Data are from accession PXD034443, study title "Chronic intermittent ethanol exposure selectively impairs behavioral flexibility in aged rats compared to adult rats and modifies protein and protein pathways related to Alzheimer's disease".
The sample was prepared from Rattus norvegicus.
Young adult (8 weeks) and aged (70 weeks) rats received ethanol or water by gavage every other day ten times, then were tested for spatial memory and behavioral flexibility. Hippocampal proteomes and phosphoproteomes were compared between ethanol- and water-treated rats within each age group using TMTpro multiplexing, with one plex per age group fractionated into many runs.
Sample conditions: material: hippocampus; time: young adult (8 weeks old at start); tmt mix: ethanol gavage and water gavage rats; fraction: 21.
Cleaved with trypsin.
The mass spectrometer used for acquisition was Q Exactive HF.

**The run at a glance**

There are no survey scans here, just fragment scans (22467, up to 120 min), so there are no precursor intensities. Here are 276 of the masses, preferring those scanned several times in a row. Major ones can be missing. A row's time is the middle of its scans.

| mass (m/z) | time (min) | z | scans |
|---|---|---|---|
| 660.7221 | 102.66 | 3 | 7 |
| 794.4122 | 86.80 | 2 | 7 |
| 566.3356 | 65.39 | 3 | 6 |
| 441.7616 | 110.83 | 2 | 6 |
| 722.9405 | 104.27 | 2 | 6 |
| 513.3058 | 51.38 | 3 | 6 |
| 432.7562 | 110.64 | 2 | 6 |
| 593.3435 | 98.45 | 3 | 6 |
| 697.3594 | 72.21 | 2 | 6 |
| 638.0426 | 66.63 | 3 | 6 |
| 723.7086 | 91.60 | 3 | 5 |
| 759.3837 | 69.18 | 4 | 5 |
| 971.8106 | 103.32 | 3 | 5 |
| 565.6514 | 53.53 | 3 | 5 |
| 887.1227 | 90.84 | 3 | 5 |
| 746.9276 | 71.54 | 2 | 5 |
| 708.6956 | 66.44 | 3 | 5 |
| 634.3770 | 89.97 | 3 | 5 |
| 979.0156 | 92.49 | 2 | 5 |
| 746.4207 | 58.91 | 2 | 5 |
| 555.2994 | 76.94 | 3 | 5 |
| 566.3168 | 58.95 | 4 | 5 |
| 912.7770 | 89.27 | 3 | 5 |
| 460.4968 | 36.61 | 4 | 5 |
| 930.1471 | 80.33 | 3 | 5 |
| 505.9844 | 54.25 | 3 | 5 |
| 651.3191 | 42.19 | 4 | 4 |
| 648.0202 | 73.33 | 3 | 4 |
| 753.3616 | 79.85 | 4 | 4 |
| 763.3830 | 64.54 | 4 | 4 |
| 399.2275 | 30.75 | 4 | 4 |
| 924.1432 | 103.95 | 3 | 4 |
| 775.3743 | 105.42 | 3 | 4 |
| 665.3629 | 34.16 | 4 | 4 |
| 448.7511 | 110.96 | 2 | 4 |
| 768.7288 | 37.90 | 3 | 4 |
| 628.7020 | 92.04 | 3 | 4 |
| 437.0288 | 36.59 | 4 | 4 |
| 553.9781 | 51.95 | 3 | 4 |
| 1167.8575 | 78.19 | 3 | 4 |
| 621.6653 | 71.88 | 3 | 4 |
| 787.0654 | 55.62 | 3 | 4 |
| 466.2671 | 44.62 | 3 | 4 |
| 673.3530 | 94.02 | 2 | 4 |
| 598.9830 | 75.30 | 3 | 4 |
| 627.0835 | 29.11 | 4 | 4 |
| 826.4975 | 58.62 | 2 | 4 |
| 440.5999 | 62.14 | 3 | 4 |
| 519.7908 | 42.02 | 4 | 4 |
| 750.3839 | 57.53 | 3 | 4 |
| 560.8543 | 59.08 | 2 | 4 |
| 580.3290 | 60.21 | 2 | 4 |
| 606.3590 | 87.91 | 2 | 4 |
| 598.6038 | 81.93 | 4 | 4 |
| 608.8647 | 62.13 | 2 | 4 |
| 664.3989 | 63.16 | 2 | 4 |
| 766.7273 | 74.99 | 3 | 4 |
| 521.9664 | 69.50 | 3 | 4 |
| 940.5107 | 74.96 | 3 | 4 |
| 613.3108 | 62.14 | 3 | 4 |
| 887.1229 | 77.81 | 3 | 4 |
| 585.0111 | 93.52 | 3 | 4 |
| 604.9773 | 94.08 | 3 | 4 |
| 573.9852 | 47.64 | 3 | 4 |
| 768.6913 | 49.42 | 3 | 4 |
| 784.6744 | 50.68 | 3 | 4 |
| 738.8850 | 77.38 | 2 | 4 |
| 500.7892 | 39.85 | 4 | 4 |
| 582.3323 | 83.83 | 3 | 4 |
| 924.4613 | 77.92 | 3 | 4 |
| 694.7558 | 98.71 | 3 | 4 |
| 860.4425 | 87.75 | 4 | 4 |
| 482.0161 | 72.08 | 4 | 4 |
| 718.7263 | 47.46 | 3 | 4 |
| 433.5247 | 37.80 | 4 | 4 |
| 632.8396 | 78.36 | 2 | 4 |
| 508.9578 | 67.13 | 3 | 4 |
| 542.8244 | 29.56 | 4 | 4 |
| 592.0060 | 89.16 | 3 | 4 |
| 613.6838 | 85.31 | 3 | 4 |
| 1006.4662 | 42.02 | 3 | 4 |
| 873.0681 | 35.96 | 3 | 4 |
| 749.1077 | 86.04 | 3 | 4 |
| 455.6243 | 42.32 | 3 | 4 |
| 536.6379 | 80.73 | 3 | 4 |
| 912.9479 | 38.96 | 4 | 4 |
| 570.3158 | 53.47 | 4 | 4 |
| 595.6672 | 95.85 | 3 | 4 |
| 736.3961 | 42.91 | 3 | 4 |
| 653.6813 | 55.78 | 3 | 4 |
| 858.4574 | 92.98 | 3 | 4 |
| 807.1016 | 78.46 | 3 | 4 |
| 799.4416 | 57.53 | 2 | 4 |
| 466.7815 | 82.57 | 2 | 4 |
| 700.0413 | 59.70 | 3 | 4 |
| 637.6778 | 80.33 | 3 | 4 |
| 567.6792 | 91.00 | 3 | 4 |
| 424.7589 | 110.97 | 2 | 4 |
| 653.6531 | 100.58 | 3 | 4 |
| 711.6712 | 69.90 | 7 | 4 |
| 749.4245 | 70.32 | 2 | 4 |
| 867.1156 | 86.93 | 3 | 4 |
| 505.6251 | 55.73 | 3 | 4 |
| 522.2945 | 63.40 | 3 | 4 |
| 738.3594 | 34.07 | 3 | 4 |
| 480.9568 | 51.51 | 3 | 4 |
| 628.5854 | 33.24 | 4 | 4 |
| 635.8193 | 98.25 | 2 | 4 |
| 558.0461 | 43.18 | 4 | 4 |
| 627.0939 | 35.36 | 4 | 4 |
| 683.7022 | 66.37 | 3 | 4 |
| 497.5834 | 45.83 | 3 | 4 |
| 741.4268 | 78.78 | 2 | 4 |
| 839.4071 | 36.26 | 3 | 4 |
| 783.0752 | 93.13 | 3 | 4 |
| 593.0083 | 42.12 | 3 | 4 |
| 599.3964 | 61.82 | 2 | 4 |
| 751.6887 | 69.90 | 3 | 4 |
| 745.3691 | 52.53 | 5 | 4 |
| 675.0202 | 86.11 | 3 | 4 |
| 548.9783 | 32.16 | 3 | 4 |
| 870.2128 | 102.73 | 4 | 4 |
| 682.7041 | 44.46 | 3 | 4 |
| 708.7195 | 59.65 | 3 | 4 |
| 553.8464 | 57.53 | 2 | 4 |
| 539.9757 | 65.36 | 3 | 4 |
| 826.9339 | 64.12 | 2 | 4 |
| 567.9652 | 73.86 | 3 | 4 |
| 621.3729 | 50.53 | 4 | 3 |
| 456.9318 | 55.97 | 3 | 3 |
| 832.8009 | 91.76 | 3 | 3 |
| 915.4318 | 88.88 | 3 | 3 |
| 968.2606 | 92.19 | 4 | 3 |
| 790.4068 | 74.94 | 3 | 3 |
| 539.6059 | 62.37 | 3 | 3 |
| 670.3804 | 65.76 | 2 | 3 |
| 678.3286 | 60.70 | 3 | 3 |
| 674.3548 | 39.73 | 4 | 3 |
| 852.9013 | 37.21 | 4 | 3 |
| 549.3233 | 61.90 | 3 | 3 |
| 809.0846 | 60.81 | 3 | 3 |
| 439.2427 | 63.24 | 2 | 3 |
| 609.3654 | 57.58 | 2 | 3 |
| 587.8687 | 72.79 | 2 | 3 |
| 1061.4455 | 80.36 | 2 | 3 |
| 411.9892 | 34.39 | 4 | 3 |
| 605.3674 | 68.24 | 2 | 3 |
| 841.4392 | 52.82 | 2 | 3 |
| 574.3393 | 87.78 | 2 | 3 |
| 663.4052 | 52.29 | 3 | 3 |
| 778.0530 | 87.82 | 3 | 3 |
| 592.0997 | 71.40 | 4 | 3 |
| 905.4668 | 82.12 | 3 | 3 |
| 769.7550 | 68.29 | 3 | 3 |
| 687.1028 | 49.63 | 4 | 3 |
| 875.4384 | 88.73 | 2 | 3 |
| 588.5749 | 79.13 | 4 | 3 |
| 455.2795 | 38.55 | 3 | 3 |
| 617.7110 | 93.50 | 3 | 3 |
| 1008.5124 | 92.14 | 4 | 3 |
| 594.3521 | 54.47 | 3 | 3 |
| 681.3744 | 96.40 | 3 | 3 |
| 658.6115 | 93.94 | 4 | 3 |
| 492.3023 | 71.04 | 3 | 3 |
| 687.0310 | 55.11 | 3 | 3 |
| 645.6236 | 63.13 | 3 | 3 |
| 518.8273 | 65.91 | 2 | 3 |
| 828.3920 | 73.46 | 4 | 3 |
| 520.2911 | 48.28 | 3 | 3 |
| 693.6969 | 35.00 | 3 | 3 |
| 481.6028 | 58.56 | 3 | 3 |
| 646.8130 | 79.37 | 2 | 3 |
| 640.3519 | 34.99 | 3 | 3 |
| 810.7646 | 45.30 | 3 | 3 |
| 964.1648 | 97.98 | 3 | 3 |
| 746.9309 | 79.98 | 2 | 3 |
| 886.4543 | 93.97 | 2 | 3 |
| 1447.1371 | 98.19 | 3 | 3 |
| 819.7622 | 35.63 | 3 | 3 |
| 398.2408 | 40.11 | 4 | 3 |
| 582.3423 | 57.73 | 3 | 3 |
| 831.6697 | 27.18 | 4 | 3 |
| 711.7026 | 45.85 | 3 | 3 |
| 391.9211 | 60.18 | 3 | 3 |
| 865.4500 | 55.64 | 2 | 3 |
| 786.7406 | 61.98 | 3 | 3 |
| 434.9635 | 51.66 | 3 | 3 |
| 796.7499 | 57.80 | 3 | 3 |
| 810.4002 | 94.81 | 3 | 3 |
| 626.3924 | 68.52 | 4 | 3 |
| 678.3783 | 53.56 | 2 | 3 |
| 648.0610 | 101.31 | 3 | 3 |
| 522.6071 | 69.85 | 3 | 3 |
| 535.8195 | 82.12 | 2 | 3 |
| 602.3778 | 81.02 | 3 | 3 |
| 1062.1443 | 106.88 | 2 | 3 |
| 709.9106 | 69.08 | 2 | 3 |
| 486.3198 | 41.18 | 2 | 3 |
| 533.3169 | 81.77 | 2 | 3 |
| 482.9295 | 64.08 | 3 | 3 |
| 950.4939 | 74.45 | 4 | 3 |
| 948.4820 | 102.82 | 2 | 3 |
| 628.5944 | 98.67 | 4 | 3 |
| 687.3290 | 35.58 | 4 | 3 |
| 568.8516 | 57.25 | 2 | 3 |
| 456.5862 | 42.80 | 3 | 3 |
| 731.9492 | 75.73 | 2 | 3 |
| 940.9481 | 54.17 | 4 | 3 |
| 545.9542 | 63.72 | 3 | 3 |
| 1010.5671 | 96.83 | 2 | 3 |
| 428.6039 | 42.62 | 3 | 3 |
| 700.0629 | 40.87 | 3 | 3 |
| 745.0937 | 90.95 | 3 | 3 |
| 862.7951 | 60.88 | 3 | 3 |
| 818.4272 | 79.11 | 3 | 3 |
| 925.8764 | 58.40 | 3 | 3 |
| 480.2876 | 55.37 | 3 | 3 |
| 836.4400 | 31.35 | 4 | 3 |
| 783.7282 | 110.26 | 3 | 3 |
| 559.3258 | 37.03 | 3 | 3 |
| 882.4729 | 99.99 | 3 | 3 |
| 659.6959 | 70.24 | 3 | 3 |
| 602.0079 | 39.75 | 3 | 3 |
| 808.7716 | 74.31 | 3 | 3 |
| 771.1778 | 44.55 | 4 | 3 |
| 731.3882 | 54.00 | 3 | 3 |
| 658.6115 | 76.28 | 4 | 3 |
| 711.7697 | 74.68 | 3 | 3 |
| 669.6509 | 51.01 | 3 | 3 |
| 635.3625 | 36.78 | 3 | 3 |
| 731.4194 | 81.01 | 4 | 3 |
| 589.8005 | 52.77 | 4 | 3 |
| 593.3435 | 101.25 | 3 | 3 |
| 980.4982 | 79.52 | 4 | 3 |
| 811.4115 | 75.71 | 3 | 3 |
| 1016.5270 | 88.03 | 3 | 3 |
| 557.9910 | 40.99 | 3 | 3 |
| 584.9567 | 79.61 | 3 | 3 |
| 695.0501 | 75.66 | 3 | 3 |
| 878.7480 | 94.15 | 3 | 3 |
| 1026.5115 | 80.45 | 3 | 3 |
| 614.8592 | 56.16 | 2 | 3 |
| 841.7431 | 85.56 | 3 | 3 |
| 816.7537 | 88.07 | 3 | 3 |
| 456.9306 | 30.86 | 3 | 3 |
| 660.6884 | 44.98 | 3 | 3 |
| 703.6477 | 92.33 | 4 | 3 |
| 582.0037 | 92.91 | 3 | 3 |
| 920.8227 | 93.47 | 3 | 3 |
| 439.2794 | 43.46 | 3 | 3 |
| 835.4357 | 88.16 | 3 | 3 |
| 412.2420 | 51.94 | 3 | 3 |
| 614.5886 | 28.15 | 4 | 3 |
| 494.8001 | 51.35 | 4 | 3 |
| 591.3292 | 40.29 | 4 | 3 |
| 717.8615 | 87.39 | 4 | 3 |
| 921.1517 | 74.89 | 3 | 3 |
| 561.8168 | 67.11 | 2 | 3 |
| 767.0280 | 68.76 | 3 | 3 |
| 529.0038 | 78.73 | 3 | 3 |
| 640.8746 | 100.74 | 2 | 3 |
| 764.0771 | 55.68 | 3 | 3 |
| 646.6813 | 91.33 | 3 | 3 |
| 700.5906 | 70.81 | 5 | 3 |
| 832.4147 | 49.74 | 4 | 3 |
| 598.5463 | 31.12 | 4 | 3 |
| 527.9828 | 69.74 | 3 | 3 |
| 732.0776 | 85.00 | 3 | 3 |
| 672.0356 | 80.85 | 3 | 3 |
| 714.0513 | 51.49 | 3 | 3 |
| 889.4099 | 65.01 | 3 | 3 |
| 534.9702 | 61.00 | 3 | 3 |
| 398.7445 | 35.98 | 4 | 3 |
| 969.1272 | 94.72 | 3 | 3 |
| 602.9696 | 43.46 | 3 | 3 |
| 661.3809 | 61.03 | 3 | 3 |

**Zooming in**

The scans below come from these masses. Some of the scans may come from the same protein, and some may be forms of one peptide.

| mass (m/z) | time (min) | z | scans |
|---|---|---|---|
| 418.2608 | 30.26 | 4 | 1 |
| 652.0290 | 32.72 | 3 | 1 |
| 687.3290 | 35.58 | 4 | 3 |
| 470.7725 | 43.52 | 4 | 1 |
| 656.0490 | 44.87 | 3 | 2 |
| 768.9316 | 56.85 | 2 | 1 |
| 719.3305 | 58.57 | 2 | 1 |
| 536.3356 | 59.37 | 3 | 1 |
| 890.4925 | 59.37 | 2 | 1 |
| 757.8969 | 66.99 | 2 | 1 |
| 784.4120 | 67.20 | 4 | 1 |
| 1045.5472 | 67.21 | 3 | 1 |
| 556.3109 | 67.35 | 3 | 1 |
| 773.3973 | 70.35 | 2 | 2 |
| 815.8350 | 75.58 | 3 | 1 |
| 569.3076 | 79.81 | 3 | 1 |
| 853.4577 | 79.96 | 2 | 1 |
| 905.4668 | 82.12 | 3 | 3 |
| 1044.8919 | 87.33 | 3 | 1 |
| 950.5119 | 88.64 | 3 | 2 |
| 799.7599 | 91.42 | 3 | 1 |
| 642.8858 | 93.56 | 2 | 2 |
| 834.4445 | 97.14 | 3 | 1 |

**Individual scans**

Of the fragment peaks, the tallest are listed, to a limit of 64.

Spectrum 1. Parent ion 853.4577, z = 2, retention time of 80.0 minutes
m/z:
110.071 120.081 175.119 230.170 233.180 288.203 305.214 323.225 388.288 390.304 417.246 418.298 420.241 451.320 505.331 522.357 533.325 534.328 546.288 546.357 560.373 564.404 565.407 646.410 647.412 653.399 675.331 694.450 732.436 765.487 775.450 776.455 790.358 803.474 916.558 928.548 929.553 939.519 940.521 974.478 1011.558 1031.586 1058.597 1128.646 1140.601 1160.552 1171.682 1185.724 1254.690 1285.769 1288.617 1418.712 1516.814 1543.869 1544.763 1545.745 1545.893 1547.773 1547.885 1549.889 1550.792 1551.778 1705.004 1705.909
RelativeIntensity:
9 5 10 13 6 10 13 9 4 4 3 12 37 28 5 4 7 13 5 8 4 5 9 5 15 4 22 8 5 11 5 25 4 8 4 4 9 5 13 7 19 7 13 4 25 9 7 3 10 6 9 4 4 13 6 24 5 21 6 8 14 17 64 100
Interpretation: (+304.21)-LQWAIDEEELR
Assignment confidence: near certain
From: PH and SEC7 domain-containing protein 1 (Psd, Q9ESQ7)
Peak identities: 175.12: y1; 288.20: y2; 305.21: whole tag; 390.30: a1; 417.25: y3; 418.30: b1; 546.29: y4; 546.36: b2; 675.33: y5; 732.44: b3; 790.36: y6; 803.47: b4; 916.56: b5; 974.48: y8; 1031.59: b6; 1160.55: y9; 1288.62: y10; 1418.71: b9; 1705.91: precursor

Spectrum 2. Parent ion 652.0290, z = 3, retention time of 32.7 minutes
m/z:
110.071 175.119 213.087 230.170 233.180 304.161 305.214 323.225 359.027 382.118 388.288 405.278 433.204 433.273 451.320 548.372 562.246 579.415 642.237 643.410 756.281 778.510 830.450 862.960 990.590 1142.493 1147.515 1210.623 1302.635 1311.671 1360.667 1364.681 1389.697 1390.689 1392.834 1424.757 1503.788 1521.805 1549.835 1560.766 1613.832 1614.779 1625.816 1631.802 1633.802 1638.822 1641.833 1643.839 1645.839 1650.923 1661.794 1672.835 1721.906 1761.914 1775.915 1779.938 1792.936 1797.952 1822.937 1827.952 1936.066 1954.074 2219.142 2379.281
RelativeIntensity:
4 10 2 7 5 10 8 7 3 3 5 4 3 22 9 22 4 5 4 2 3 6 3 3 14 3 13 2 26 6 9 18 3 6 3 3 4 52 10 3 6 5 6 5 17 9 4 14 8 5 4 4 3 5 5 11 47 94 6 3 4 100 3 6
Interpretation: (+304.21)-QPLTSK(+304.21)EEEER
Assignment confidence: near certain
From: Sodium/calcium exchanger 1 (Slc8a1, Q01728)
Peak identities: 175.12: y1; 304.16: y2; 305.21: whole tag; 405.28: a1; 433.20: y3; 433.27: b1; 562.25: y4; 643.41: b3; 1210.62: y7; 1311.67: y8; 1392.83: b7; 1424.76: y9; 1503.79: y10-H2O; 1521.81: y10; 1650.92: b9; 1954.07: precursor

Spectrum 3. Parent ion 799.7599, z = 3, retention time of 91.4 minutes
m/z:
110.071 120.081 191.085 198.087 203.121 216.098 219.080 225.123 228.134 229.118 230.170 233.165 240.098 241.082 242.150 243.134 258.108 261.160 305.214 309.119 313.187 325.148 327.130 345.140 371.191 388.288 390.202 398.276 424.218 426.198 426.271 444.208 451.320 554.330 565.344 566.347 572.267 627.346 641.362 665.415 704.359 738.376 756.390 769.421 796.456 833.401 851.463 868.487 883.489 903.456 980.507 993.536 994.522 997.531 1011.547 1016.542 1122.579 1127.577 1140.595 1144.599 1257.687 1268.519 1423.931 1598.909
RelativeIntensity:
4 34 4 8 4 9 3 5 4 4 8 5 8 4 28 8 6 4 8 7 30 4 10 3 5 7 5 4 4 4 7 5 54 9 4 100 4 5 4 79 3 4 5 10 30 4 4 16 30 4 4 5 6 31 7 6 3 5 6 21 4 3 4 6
Interpretation: LQALQSQVEFLEQSMVDK(+304.21)
Assignment confidence: near certain
From: Unconventional myosin-XVIIIa (Myo18a, D3ZFD0)
Peak identities: 120.08: F immonium; 191.09: internal SM-CO; 198.09: internal QS-H2O; 216.10: internal QS; 219.08: internal SM; 225.12: b2-NH3; 228.13: internal QV; 229.12: internal VE; 233.17: internal FL-CO; 240.10: internal EQ-H2O; 242.15: b2; 243.13: internal LE; 258.11: internal EQ; 261.16: internal FL; 305.21: whole tag; 313.19: b3; 327.13: internal EQS-H2O; 345.14: internal EQS; 371.19: internal LEQ; 390.20: internal EFL; 398.28: a4; 426.27: b4; 444.21: internal SQVE; 451.32: y1; 554.33: b5; 566.35: y2; 627.35: y8(2+); 641.36: b6; 665.42: y3; 756.39: y10-H2O(2+); 769.42: b7; 796.46: y4; 851.46: b8-NH3; 868.49: b8; 883.49: y5; 980.51: b9-NH3; 993.54: y6-H2O; 994.52: y6-NH3; 997.53: b9; 1011.55: y6; 1122.58: y7-H2O; 1127.58: b10-NH3; 1140.60: y7; 1144.60: b10; 1257.69: b11

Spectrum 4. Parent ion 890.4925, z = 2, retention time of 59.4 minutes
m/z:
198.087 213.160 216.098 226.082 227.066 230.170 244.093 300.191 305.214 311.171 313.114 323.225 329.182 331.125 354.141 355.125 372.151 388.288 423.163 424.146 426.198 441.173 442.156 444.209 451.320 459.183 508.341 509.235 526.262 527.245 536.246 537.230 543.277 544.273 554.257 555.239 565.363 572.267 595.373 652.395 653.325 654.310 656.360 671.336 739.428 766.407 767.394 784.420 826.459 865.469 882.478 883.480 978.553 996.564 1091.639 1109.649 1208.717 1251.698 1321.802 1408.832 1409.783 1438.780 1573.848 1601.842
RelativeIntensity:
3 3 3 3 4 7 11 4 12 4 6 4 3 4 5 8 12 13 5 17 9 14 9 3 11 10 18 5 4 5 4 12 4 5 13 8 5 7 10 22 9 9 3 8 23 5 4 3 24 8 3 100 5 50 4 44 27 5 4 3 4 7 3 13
Interpretation: QDQSIVLLGSSGSGK(+304.21)
Assignment confidence: near certain
From: Unconventional myosin-XVIIIa (Myo18a, D3ZFD0)
Peak identities: 213.16: internal IV; 216.10: a2; 226.08: b2-H2O; 227.07: b2-NH3; 244.09: b2; 300.19: internal SIV; 305.21: whole tag; 311.17: internal QSI-H2O; 313.11: internal DQS-H2O; 329.18: internal QSI; 331.13: internal DQS; 354.14: b3-H2O; 355.13: b3-NH3; 372.15: b3; 441.17: b4-H2O; 442.16: b4-NH3; 444.21: internal DQSI; 451.32: y1; 459.18: b4; 508.34: y2; 544.27: a5; 554.26: b5-H2O; 555.24: b5-NH3; 572.27: b5; 595.37: y3; 652.40: y4; 653.33: b6-H2O; 654.31: b6-NH3; 671.34: b6; 739.43: y5; 766.41: b7-H2O; 767.39: b7-NH3; 784.42: b7; 826.46: y6; 865.47: y7-H2O; 883.48: y7; 978.55: y8-H2O; 996.56: y8; 1091.64: y9-H2O; 1109.65: y9; 1208.72: y10; 1321.80: y11; 1408.83: y12

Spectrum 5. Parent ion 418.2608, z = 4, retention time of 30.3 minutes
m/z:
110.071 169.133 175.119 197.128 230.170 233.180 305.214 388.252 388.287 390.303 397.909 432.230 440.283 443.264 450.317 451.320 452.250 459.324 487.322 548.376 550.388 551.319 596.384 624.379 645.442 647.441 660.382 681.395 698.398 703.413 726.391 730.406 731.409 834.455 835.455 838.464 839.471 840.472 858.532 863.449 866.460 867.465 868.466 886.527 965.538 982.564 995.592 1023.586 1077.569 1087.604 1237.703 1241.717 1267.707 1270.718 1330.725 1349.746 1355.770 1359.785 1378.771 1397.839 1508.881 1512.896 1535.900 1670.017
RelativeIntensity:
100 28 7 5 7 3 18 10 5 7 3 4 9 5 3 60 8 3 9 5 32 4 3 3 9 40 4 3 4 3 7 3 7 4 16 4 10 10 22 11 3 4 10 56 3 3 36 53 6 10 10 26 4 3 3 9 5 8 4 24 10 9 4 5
Interpretation: (+304.21)-ENRLAIPVK(+304.21) with a sodium ion in place of a proton (+21.982 Da); the site is not settled
Assignment confidence: very likely
From: Ankyrin 1 (Ank1, A0A8I5ZJ94)
Peak identities: 305.21: whole tag; 451.32: y1; 550.39: y2; 647.44: y3; 839.47: b4; 840.47: b4 M+1; 995.59: a6; 1023.59: b6; 1670.02: precursor

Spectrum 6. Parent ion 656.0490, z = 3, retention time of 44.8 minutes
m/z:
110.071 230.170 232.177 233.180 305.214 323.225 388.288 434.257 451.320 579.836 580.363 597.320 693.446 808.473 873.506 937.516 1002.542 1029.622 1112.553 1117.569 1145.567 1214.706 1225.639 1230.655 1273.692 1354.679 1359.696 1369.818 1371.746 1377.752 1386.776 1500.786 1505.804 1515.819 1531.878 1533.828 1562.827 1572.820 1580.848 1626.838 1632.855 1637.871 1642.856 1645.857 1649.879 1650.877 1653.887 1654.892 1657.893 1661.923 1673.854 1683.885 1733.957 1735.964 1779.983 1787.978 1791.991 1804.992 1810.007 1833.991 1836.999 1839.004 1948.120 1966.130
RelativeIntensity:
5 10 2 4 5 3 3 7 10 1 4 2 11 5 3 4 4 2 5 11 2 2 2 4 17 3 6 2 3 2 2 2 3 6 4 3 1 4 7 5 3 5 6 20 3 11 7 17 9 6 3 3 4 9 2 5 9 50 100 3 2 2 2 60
Interpretation: (+304.21)-EYK(+304.21)EDLEK(+304.21)
Assignment confidence: very likely
From: PAX3 and PAX7 binding protein 1 (Paxbp1, D4A8C8)
Peak identities: 305.21: whole tag; 434.26: b1; 451.32: y1; 579.84: b4(2+); 580.36: y2; 597.32: b2; 693.45: y3; 808.47: y4; 937.52: y5; 1029.62: b3; 1273.69: b5; 1369.82: y6; 1386.78: b6; 1515.82: b7; 1966.13: precursor

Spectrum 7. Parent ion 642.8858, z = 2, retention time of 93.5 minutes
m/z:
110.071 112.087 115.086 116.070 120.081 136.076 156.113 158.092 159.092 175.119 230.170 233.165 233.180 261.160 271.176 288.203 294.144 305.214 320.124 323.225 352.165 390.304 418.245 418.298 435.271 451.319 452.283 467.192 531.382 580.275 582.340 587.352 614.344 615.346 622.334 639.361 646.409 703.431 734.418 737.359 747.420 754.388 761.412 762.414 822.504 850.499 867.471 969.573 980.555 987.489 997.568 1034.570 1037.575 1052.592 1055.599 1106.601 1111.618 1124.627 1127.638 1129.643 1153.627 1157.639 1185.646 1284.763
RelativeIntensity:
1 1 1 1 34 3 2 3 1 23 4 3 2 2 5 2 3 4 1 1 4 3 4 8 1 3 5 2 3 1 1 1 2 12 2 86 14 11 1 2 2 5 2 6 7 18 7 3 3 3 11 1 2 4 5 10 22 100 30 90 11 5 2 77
Interpretation: (+304.21)-LLDGFFIR
Assignment confidence: near certain
From: E3 ubiquitin-protein ligase (Nedd4l, A0A8I6GL04)
Peak identities: 112.09: R-NH3 immonium; 120.08: F immonium; 158.09: y1-NH3; 175.12: y1; 271.18: y2-NH3; 288.20: y2; 305.21: whole tag; 320.12: internal DGF; 352.17: internal GFF; 390.30: a1; 418.25: y3-NH3; 418.30: b1; 435.27: y3; 467.19: internal DGFF; 531.38: b2; 582.34: y4; 622.33: y5-NH3; 639.36: y5; 646.41: b3; 703.43: b4; 737.36: y6-NH3; 754.39: y6; 822.50: a5; 850.50: b5; 867.47: y7; 969.57: a6; 997.57: b6; 1284.76: precursor

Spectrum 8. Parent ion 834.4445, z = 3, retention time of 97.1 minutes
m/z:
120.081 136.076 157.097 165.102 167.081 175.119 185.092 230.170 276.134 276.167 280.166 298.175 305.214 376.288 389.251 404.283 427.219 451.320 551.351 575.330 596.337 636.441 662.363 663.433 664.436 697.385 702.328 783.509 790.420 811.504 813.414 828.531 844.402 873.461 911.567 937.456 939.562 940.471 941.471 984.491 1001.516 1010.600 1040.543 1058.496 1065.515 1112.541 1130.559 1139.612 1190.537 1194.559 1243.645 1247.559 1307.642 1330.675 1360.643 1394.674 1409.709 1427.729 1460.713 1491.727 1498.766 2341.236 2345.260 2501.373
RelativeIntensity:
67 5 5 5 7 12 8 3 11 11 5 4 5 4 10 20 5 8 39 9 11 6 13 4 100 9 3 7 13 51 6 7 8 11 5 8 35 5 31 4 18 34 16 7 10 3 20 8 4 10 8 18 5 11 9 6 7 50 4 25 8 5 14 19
Interpretation: (+304.21)-VFLFQAPSLEQM(+15.99)QSWITR
Assignment confidence: near certain
From: PH and SEC7 domain-containing protein 1 (Psd, Q9ESQ7)
Peak identities: 120.08: F immonium; 157.10: internal PS-CO; 167.08: internal PS-H2O; 175.12: y1; 185.09: internal PS; 276.13: internal FQ; 276.17: y2; 280.17: internal PSL-H2O; 298.18: internal PSL; 305.21: whole tag; 376.29: a1; 389.25: y3; 404.28: b1; 427.22: internal PSLE; 551.35: b2; 575.33: y4; 636.44: a3; 662.36: y5; 664.44: b3; 783.51: a4; 790.42: y6; 811.50: b4; 873.46: y7-CH4SO; 911.57: a5; 937.46: y7; 939.56: b5; 1001.52: y8-CH4SO; 1010.60: b6; 1065.52: y8; 1130.56: y9-CH4SO; 1194.56: y9; 1243.65: y10-CH4SO; 1307.64: y10; 1330.68: y11-CH4SO; 1394.67: y11; 1427.73: y12-CH4SO; 1491.73: y12; 1498.77: y13-CH4SO

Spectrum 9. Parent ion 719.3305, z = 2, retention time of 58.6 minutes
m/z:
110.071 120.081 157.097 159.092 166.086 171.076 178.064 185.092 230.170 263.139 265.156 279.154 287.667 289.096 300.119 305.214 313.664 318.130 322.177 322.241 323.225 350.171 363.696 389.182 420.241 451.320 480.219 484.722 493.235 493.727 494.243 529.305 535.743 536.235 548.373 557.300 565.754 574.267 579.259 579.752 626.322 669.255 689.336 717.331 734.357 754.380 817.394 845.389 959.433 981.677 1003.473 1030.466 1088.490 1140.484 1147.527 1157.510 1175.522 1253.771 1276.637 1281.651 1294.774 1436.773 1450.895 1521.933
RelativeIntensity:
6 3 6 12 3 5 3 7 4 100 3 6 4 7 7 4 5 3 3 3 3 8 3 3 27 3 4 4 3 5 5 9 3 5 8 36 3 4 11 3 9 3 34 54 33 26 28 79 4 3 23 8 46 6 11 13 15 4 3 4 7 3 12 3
Interpretation: (+304.21)-DHC(+57.02)QWGSPF
Assignment confidence: near certain
From: CB1 cannabinoid receptor-interacting protein 1 (Cnrip1, Q5M7A7)
Peak identities: 110.07: H immonium; 120.08: F immonium; 157.10: internal SP-CO; 159.09: W immonium; 166.09: y1; 185.09: internal SP; 263.14: y2; 289.10: internal C(+57.02)Q; 305.21: whole tag; 350.17: y3; 389.18: y4-H2O; 420.24: b1; 529.31: a2; 535.74: b6-H2O(2+); 536.24: b6-NH3(2+); 557.30: b2; 579.26: b7-H2O(2+); 579.75: b7-NH3(2+); 689.34: a3; 717.33: b3; 817.39: a4; 845.39: b4; 1088.49: b6; 1147.53: a7; 1157.51: b7-H2O; 1175.52: b7

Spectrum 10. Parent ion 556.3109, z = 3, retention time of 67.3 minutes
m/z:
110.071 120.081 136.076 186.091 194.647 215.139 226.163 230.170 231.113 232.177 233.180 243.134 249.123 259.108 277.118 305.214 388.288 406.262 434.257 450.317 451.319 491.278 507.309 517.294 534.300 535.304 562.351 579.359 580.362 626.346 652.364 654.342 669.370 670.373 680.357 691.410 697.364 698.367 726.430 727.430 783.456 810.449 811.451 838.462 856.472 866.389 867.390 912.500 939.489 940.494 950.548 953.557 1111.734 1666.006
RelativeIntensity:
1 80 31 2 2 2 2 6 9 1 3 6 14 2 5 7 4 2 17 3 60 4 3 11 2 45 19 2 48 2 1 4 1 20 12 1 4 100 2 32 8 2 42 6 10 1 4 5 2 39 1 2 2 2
Interpretation: (+304.21)-ETYLEFEK(+304.21)
Assignment confidence: near certain
From: PH and SEC7 domain-containing protein 1 (Psd, Q9ESQ7)
Peak identities: 120.08: F immonium; 136.08: Y immonium; 215.14: internal LE-CO; 226.16: y1(2+); 243.13: internal LE; 249.12: internal EF-CO; 259.11: internal EF-H2O; 277.12: internal EF; 305.21: whole tag; 406.26: a1; 434.26: b1; 451.32: y1; 507.31: a2; 517.29: b2-H2O; 535.30: b2; 562.35: y2-H2O; 580.36: y2; 670.37: a3; 680.36: b3-H2O; 698.37: b3; 727.43: y3; 783.46: a4; 811.45: b4; 838.46: y4-H2O; 856.47: y4; 912.50: a5; 940.49: b5

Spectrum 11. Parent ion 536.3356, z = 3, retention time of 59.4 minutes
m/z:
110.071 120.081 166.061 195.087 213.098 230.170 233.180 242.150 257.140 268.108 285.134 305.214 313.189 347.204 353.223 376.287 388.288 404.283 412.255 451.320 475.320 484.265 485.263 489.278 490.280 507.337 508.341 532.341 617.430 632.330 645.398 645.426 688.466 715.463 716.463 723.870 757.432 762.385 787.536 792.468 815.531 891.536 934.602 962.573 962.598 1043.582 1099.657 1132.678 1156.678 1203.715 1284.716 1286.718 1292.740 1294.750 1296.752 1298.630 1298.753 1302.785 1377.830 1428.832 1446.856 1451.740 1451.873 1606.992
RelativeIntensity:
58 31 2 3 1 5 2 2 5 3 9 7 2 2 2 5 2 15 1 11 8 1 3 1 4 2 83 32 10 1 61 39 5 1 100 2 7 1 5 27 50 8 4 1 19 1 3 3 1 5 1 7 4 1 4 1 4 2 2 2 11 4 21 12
Interpretation: (+304.21)-VAGLAVFHGK(+304.21)
Assignment confidence: near certain
From: E3 ubiquitin-protein ligase (Nedd4l, A0A8I6GL04)
Peak identities: 110.07: H immonium; 120.08: F immonium; 195.09: internal HG; 242.15: internal AGL; 257.14: internal FH-CO; 285.13: internal FH; 305.21: whole tag; 313.19: internal AGLA; 376.29: a1; 404.28: b1; 451.32: y1; 475.32: b2; 508.34: y2; 532.34: b3; 617.43: a4; 645.40: y3; 645.43: b4; 688.47: a5; 716.46: b5; 787.54: a6; 792.47: y4; 815.53: b6; 891.54: y5; 934.60: a7; 962.57: y6; 962.60: b7; 1099.66: b8; 1132.68: y8; 1156.68: b9; 1203.72: y9; 1606.99: precursor

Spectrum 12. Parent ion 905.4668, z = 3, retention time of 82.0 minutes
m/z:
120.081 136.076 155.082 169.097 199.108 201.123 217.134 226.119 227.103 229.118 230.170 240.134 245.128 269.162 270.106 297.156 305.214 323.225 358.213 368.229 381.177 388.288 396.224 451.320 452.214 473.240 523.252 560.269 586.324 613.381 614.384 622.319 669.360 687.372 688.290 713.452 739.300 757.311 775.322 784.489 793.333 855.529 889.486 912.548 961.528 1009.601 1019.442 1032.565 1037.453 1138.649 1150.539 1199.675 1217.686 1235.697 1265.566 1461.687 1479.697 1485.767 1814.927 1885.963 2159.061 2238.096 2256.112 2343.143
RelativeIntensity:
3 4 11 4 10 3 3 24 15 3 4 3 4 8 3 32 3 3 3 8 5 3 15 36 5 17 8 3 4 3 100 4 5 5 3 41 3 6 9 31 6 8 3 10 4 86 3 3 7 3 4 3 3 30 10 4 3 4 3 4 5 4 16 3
Interpretation: VSGGSGSSSSPFLDLTPEPGAAVYK(+304.21)
Assignment confidence: near certain
From: PH and SEC7 domain-containing protein 1 (Psd, Q9ESQ7)
Peak identities: 120.08: F immonium; 136.08: Y immonium; 155.08: internal PG; 169.10: b2-H2O; 199.11: internal TP; 201.12: internal LD-CO; 217.13: internal PF-CO; 226.12: b3-H2O; 227.10: internal PE; 229.12: internal LD; 245.13: internal PF; 297.16: internal PGAA; 305.21: whole tag; 358.21: internal PFL; 381.18: internal PEPG; 396.22: internal PGAAV; 451.32: y1; 452.21: internal PEPGA; 473.24: internal PFLD; 523.25: internal PEPGAA; 586.32: internal PFLDL; 614.38: y2; 687.37: internal PFLDLT; 688.29: b9-H2O; 713.45: y3; 775.32: b10-H2O; 784.49: y4; 793.33: b10; 855.53: y5; 912.55: y6; 961.53: y15(2+); 1009.60: y7; 1019.44: b12-H2O; 1037.45: b12; 1138.65: y8; 1150.54: b13; 1217.69: y9-H2O; 1235.70: y9; 1265.57: b14; 1461.69: b16-H2O; 1479.70: b16

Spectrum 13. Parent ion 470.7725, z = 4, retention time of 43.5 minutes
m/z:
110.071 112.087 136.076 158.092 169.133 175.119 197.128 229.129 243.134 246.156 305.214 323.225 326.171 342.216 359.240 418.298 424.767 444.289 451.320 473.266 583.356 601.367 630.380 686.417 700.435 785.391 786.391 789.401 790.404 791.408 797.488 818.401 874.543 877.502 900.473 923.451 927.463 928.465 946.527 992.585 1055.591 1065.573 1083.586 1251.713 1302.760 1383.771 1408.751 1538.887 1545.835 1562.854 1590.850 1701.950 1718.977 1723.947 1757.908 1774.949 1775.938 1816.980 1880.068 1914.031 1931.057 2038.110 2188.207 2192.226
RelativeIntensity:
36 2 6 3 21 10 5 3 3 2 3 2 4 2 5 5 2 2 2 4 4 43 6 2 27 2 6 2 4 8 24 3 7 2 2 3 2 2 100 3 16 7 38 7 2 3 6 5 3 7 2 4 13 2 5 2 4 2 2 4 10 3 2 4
Interpretation: (+304.21)-RLEAGDHPVELLAR
Assignment confidence: near certain
From: SPARC (Sparc, P16975)
Peak identities: 110.07: H immonium; 112.09: R-NH3 immonium; 158.09: y1-NH3; 169.13: internal PV-CO; 175.12: y1; 197.13: internal PV; 229.13: y2-NH3; 243.13: internal LE; 246.16: y2; 305.21: whole tag; 326.17: internal PVE; 342.22: y3-NH3; 359.24: y3; 583.36: y5-H2O; 601.37: y5; 686.42: b3-NH3; 700.44: y6; 797.49: y7; 946.53: b6; 1055.59: a7; 1065.57: b7-H2O; 1083.59: b7; 1408.75: b10; 1880.07: precursor

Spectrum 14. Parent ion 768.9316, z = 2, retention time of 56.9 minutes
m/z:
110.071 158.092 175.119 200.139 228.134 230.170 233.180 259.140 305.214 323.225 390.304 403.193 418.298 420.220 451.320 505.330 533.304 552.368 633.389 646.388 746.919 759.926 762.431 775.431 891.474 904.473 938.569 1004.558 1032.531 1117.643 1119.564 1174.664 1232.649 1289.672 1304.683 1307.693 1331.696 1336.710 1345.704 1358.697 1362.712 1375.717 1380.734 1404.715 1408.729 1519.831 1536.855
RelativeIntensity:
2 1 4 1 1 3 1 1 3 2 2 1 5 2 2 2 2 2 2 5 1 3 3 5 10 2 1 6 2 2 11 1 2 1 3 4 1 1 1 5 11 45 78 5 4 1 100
Interpretation: (+304.21)-LSQEEILGSTR
Assignment confidence: near certain
From: Kinesin light chain 4 (Klc4, Q5PQM2)
Peak identities: 158.09: y1-NH3; 175.12: y1; 259.14: y2-NH3; 305.21: whole tag; 390.30: a1; 403.19: y4-NH3; 418.30: b1; 420.22: y4; 505.33: b2; 533.30: y5; 633.39: b3; 646.39: y6; 759.93: precursor-H2O(2+); 762.43: b4; 775.43: y7; 891.47: b5; 904.47: y8; 1004.56: b6; 1032.53: y9; 1117.64: b7; 1119.56: y10; 1174.66: b8; 1536.86: precursor

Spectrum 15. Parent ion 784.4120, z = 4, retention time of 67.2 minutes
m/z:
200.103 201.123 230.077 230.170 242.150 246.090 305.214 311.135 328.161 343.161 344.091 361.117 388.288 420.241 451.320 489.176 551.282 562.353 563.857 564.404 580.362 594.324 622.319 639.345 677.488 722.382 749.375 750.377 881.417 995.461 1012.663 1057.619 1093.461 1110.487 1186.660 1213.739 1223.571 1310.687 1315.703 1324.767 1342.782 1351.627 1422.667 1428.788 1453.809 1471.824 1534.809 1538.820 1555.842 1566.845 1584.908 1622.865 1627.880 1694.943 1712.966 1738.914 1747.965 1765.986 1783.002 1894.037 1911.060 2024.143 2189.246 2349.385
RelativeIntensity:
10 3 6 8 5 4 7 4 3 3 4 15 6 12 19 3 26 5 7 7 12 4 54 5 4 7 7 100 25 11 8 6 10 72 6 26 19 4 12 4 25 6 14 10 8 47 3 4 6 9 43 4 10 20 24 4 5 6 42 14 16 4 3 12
Interpretation: (+304.21)-DMAQMNDLQAQLEESNK(+304.21)EK(+304.21)
Assignment confidence: near certain
From: Unconventional myosin-XVIIIa (Myo18a, D3ZFD0)
Peak identities: 200.10: internal AQ; 230.08: internal ND; 242.15: internal LQ; 246.09: internal MN; 305.21: whole tag; 328.16: internal QAQ; 343.16: internal NDL; 361.12: internal MND; 420.24: b1; 451.32: y1; 489.18: internal QMND; 551.28: b2; 562.35: y2-H2O; 563.86: y4(2+); 580.36: y2; 594.32: a3; 622.32: b3; 722.38: a4; 750.38: b4; 881.42: b5; 995.46: b6; 1012.66: y3; 1093.46: b7-NH3; 1110.49: b7; 1213.74: y5; 1223.57: b8; 1324.77: y6-H2O; 1342.78: y6; 1351.63: b9; 1422.67: b10; 1453.81: y7-H2O; 1471.82: y7; 1584.91: y8; 1694.94: y9-H2O; 1712.97: y9; 1765.99: y10-H2O; 1894.04: y11-H2O

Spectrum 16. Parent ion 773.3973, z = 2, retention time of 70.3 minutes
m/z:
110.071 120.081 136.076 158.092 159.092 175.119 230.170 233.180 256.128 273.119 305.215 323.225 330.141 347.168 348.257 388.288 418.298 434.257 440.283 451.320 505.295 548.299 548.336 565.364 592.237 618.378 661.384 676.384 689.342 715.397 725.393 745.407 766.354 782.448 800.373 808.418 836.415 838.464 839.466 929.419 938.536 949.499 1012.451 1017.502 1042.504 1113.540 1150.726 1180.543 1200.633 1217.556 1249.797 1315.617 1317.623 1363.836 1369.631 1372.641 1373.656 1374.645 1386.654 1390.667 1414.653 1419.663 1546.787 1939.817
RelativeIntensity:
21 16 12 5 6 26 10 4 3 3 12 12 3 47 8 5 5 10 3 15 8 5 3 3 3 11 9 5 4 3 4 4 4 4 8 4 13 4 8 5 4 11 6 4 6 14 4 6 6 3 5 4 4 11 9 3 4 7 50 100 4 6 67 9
Interpretation: (+304.21)-EALYGVFDGDR
Assignment confidence: near certain
From: PH domain leucine-rich repeat protein phosphatase 1 (Phlpp1, Q9WTR8)
Peak identities: 120.08: F immonium; 136.08: Y immonium; 158.09: y1-NH3; 175.12: y1; 273.12: y2-NH3; 305.22: whole tag; 330.14: y3-NH3; 347.17: y3; 434.26: b1; 505.30: b2; 592.24: y5-NH3; 618.38: b3; 838.46: b5

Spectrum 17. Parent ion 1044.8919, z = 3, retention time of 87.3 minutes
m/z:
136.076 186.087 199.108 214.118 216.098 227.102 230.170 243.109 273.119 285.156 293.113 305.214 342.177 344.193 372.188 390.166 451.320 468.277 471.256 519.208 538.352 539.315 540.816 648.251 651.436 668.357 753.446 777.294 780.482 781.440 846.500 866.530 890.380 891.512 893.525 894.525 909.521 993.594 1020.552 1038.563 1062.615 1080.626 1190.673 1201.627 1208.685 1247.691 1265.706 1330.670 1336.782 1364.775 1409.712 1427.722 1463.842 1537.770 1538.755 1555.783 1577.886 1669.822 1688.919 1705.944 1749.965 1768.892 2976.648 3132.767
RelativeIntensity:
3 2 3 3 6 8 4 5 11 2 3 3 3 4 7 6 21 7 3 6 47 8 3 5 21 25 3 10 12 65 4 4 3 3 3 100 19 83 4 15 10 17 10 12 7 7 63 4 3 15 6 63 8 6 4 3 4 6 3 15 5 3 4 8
Interpretation: (+304.21)-YAELLVSQGVVNQPEYEEEISK(+304.21)
Assignment confidence: near certain
From: 2-oxoglutarate dehydrogenase complex component E1 (Ogdh, Q5XI78)
Peak identities: 136.08: Y immonium; 186.09: internal QG; 199.11: internal PE-CO; 214.12: internal VN; 216.10: internal SQ; 227.10: internal PE; 243.11: internal NQ; 273.12: internal SQG; 285.16: internal QGV; 293.11: internal EY; 305.21: whole tag; 342.18: internal VNQ; 372.19: internal VSQG; 390.17: internal PEY; 451.32: y1; 468.28: b1; 519.21: internal PEYE; 538.35: y2; 539.32: b2; 648.25: internal PEYEE; 651.44: y3; 668.36: b3; 753.45: a4; 777.29: internal PEYEEE; 780.48: y4; 781.44: b4; 866.53: a5; 891.51: y5-H2O; 894.53: b5; 909.52: y5; 993.59: b6; 1020.55: y6-H2O; 1038.56: y6; 1062.62: b7-H2O; 1080.63: b7; 1190.67: b8-H2O; 1201.63: y7; 1208.69: b8; 1247.69: b9-H2O; 1265.71: b9; 1330.67: y8; 1336.78: a10; 1364.78: b10; 1409.71: y9-H2O; 1427.72: y9; 1463.84: b11; 1537.77: y10-H2O; 1538.76: y10-NH3; 1555.78: y10; 1577.89: b12; 1669.82: y11; 1688.92: b13-NH3; 1705.94: b13; 1768.89: y12

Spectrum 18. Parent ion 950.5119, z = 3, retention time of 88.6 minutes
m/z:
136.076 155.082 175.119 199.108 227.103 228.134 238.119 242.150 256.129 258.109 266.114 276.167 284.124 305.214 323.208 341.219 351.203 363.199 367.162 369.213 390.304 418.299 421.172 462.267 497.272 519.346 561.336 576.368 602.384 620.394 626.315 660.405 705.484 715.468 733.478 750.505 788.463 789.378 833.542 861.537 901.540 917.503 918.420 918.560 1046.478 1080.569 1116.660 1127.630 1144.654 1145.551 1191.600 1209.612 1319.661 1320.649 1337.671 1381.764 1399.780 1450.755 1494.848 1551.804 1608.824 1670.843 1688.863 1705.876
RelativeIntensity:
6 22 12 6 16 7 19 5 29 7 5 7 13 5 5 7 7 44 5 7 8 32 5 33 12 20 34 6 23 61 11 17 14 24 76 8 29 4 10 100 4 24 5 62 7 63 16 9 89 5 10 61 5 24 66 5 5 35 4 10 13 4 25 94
Interpretation: (+304.21)-ITTIQGPEPGTLQEYEQVVVSTR
Assignment confidence: near certain
From: Ankyrin 1 (Ank1, A0A8I5ZJ94)
Peak identities: 136.08: Y immonium; 155.08: internal GP; 175.12: y1; 199.11: internal PE-CO; 227.10: internal PE; 228.13: internal QV; 238.12: internal PGT-H2O; 242.15: internal IQ; 256.13: internal PGT; 258.11: internal QE; 266.11: internal GPE-H2O; 276.17: y2; 284.12: internal GPE; 305.21: whole tag; 363.20: y3; 369.21: internal PGTL; 390.30: a1; 418.30: b1; 421.17: internal QEY; 462.27: y4; 497.27: internal PGTLQ; 519.35: b2; 561.34: y5; 602.38: b3-H2O; 620.39: b3; 626.32: internal PGTLQE; 660.41: y6; 705.48: a4; 715.47: b4-H2O; 733.48: b4; 788.46: y7; 833.54: a5; 861.54: b5; 901.54: b6-NH3; 917.50: y8; 918.56: b6; 1080.57: y9; 1116.66: a8; 1127.63: b8-NH3; 1144.65: b8; 1191.60: y10-H2O; 1209.61: y10; 1319.66: y11-H2O; 1320.65: y11-NH3; 1337.67: y11; 1381.76: b11-H2O; 1399.78: b11; 1450.76: y12; 1494.85: b12-H2O; 1551.80: y13; 1608.82: y14; 1688.86: y15-NH3; 1705.88: y15

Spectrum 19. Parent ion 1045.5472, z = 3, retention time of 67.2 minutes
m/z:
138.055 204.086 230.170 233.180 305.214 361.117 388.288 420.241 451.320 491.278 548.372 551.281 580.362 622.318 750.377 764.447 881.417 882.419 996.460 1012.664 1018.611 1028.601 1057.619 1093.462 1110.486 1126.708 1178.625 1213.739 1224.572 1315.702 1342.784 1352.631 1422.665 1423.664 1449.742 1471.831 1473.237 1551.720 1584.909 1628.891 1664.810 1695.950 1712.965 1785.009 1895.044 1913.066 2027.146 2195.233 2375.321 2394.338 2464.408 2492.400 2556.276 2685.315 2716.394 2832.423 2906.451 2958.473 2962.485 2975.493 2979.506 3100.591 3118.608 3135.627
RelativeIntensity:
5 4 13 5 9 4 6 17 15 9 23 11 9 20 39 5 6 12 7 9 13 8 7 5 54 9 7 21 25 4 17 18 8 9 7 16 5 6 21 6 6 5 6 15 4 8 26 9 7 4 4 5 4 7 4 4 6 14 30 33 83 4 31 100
The same neutral mass as scan 15, in a different charge state and at about the same time. Recurring here: scan 15's y1, y2, y3, y5, y6, y7, y8 and y9.
Interpretation: (+304.21)-DMAQMNDLQAQLEESNK(+304.21)EK(+304.21)
Assignment confidence: near certain
From: Unconventional myosin-XVIIIa (Myo18a, D3ZFD0)
Peak identities: 305.21: whole tag; 361.12: internal MND; 420.24: b1; 451.32: y1; 551.28: b2; 580.36: y2; 622.32: b3; 750.38: b4; 881.42: b5; 1012.66: y3; 1093.46: b7-NH3; 1110.49: b7; 1126.71: y4; 1213.74: y5; 1342.78: y6; 1422.67: b10; 1423.66: b10 M+1; 1471.83: y7; 1584.91: y8; 1695.95: y9-NH3; 1712.97: y9; 1895.04: y11-NH3

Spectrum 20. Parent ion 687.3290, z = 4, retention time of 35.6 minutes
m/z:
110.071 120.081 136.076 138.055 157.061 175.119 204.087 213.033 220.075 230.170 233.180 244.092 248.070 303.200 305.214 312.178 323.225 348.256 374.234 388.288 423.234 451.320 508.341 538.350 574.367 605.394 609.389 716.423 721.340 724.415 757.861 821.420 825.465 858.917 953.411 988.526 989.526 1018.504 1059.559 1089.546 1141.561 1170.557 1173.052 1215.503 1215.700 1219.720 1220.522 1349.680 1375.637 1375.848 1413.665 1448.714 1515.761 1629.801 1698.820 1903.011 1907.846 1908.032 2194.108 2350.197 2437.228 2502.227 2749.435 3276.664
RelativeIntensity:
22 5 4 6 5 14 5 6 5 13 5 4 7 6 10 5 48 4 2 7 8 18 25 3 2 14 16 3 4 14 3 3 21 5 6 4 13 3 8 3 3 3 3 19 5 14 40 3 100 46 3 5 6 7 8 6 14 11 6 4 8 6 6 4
Interpretation: (+304.21)-SC(+57.02)SGVM(+15.99)EFSTSGHAYTDTGK(+304.21)
Assignment confidence: very likely
From: a variant or close relative of Non-selective voltage-gated ion channel VDAC3 (Vdac3, Q9R1Z0)
Peak identities: 110.07: H immonium; 120.08: F immonium; 136.08: Y immonium; 305.21: whole tag; 451.32: y1; 508.34: y2; 609.39: y3; 724.42: y4; 825.47: y5; 988.53: y6; 1059.56: y7

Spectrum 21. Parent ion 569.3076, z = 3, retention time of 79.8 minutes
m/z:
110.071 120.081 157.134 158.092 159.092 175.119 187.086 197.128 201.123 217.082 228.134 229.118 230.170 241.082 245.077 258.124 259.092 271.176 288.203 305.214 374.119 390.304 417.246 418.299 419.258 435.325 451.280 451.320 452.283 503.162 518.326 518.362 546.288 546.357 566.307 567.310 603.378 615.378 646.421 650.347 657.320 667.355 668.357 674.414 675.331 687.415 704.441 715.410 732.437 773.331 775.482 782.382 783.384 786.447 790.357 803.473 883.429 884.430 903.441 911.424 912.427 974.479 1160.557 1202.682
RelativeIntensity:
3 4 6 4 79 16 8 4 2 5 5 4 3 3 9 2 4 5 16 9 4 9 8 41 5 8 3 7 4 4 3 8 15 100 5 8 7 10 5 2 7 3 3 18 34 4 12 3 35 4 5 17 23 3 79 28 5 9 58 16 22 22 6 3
The same neutral mass as scan 1, in a different charge state and at about the same time. Shared peaks include that scan's y1, y2, y3, y4, y5, y6, y8 and y9.
Interpretation: (+304.21)-LQWAIDEEELR
Assignment confidence: near certain
From: PH and SEC7 domain-containing protein 1 (Psd, Q9ESQ7)
Peak identities: 158.09: y1-NH3; 159.09: W immonium; 175.12: y1; 201.12: internal ID-CO; 217.08: internal DE-CO; 229.12: internal ID; 241.08: internal EE-H2O; 245.08: internal DE; 258.12: internal WA; 259.09: internal EE; 271.18: y2-NH3; 288.20: y2; 305.21: whole tag; 374.12: internal DEE; 390.30: a1; 417.25: y3; 418.30: b1; 503.16: internal DEEE; 518.36: a2; 546.29: y4; 546.36: b2; 657.32: y5-H2O; 675.33: y5; 704.44: a3; 715.41: b3-NH3; 732.44: b3; 773.33: y6-NH3; 775.48: a4; 786.45: b4-NH3; 790.36: y6; 803.47: b4; 903.44: y7; 974.48: y8; 1160.56: y9

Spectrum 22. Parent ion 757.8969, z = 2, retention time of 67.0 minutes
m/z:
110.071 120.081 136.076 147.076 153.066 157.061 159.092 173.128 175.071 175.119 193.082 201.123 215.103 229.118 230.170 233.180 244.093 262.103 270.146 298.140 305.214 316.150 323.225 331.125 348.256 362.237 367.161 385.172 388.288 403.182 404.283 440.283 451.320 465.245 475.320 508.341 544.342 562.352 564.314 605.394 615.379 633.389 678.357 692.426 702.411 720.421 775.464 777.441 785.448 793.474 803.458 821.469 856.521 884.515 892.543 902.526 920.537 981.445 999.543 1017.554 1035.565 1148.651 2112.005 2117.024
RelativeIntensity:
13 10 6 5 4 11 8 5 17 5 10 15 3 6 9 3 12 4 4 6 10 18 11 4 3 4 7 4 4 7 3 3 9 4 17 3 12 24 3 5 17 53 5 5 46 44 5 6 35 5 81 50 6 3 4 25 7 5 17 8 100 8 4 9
Interpretation: (+304.21)-GLSASTVDLSSSS
Assignment confidence: near certain
From: Kinesin light chain 4 (Klc4, Q5PQM2)
Peak identities: 173.13: internal LS-CO; 175.07: y2-H2O; 193.08: y2; 201.12: internal LS; 215.10: internal VD; 229.12: internal DL; 262.10: y3-H2O; 298.14: internal TVD-H2O; 305.21: whole tag; 316.15: internal TVD; 362.24: b1; 403.18: internal STVD; 475.32: b2; 544.34: b3-H2O; 562.35: b3; 605.39: a4; 615.38: b4-H2O; 633.39: b4; 692.43: a5; 702.41: b5-H2O; 720.42: b5; 793.47: a6; 803.46: b6-H2O; 821.47: b6; 892.54: a7; 902.53: b7-H2O; 920.54: b7; 1017.55: b8-H2O; 1035.57: b8; 1148.65: b9

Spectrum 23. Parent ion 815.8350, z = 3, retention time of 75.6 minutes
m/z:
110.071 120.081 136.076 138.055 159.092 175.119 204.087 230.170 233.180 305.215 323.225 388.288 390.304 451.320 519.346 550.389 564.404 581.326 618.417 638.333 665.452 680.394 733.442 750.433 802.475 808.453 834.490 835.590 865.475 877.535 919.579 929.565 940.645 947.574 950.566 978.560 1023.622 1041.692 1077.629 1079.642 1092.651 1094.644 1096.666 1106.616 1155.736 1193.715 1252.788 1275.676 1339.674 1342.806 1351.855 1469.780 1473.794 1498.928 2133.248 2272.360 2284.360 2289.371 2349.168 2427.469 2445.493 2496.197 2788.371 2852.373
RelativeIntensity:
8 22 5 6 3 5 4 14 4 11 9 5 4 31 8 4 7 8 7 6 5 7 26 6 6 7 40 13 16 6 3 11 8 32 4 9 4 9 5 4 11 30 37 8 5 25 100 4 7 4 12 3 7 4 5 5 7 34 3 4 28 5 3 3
Interpretation: (+304.21)-LTVDTIFVPNTGK(+304.21)K(+304.21)
Assignment confidence: near certain
From: Non-selective voltage-gated ion channel VDAC3 (Vdac3, Q9R1Z0)
Peak identities: 120.08: F immonium; 305.22: whole tag; 390.30: a1; 451.32: y1; 519.35: b2; 618.42: b3; 733.44: b4; 802.48: internal PNTGK(+304.21); 834.49: b5; 919.58: a6; 929.57: b6-H2O; 940.65: y3; 947.57: b6; 1041.69: y4; 1094.64: b7; 1155.74: y5; 1193.72: b8; 1252.79: y6; 1351.86: y7; 1498.93: y8; 2445.49: precursor

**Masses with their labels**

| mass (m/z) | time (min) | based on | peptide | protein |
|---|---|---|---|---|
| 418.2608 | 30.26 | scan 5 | (+304.21)-ENRLAIPVK(+304.21), carrying a sodium ion in place of a proton (+21.982 Da) at an undetermined site | Ank1 |
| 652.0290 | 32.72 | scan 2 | (+304.21)-QPLTSK(+304.21)EEEER | Slc8a1 |
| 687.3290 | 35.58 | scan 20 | (+304.21)-SC(+57.02)SGVM(+15.99)EFSTSGHAYTDTGK(+304.21) | a variant or close relative of Vdac3 |
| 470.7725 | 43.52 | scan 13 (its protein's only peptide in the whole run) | (+304.21)-RLEAGDHPVELLAR | Sparc (rests on one peptide) |
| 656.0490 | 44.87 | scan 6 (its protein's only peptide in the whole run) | (+304.21)-EYK(+304.21)EDLEK(+304.21) | Paxbp1 (rests on one peptide) |
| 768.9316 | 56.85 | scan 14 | (+304.21)-LSQEEILGSTR | Klc4 |
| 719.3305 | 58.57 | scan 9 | (+304.21)-DHC(+57.02)QWGSPF | Cnrip1 |
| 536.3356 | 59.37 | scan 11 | (+304.21)-VAGLAVFHGK(+304.21) | Nedd4l |
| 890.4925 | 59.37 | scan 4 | QDQSIVLLGSSGSGK(+304.21) | Myo18a |
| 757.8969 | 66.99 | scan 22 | (+304.21)-GLSASTVDLSSSS | Klc4 |
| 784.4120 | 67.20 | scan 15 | (+304.21)-DMAQMNDLQAQLEESNK(+304.21)EK(+304.21) | Myo18a |
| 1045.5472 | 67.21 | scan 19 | (+304.21)-DMAQMNDLQAQLEESNK(+304.21)EK(+304.21) | Myo18a |
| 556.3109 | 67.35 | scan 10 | (+304.21)-ETYLEFEK(+304.21) | Psd |
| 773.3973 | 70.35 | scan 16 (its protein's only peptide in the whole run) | (+304.21)-EALYGVFDGDR | Phlpp1 (rests on one peptide) |
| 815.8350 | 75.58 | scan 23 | (+304.21)-LTVDTIFVPNTGK(+304.21)K(+304.21) | Vdac3 |
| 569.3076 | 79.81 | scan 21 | (+304.21)-LQWAIDEEELR | Psd |
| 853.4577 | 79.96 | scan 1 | (+304.21)-LQWAIDEEELR | Psd |
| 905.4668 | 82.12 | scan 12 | VSGGSGSSSSPFLDLTPEPGAAVYK(+304.21) | Psd |
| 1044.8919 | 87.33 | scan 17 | (+304.21)-YAELLVSQGVVNQPEYEEEISK(+304.21) | Ogdh |
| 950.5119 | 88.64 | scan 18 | (+304.21)-ITTIQGPEPGTLQEYEQVVVSTR | Ank1 |
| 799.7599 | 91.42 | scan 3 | LQALQSQVEFLEQSMVDK(+304.21) | Myo18a |
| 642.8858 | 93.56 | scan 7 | (+304.21)-LLDGFFIR | Nedd4l |
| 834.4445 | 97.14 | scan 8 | (+304.21)-VFLFQAPSLEQM(+15.99)QSWITR | Psd |

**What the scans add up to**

- Scans 1, 8, 10, 12 and 21: 4 peptides of PH and SEC7 domain-containing protein 1 (Psd, Q9ESQ7). These scans cover residues 333-343, 360-384, 471-488 and 567-574 of its 649 residues.
- Scans 3, 4, 15 and 19: 3 peptides of Unconventional myosin-XVIIIa (Myo18a, D3ZFD0). These scans cover residues 490-504, 1762-1780 and 1787-1804 of its 2044 residues.
- Scans 5 and 18: 2 peptides of Ankyrin 1 (Ank1, A0A8I5ZJ94). These scans cover residues 1361-1369 and 1770-1792 of its 1908 residues.
- Scans 7 and 11: 2 peptides of E3 ubiquitin-protein ligase (Nedd4l, A0A8I6GL04). These scans cover residues 672-689 of its 931 residues.
- Scans 14 and 22: 2 peptides of Kinesin light chain 4 (Klc4, Q5PQM2). These scans cover residues 17-27 and 607-619 of its 619 residues.
- Scans 20 and 23: 2 peptides of Non-selective voltage-gated ion channel VDAC3 (Vdac3, Q9R1Z0) or of its close relatives.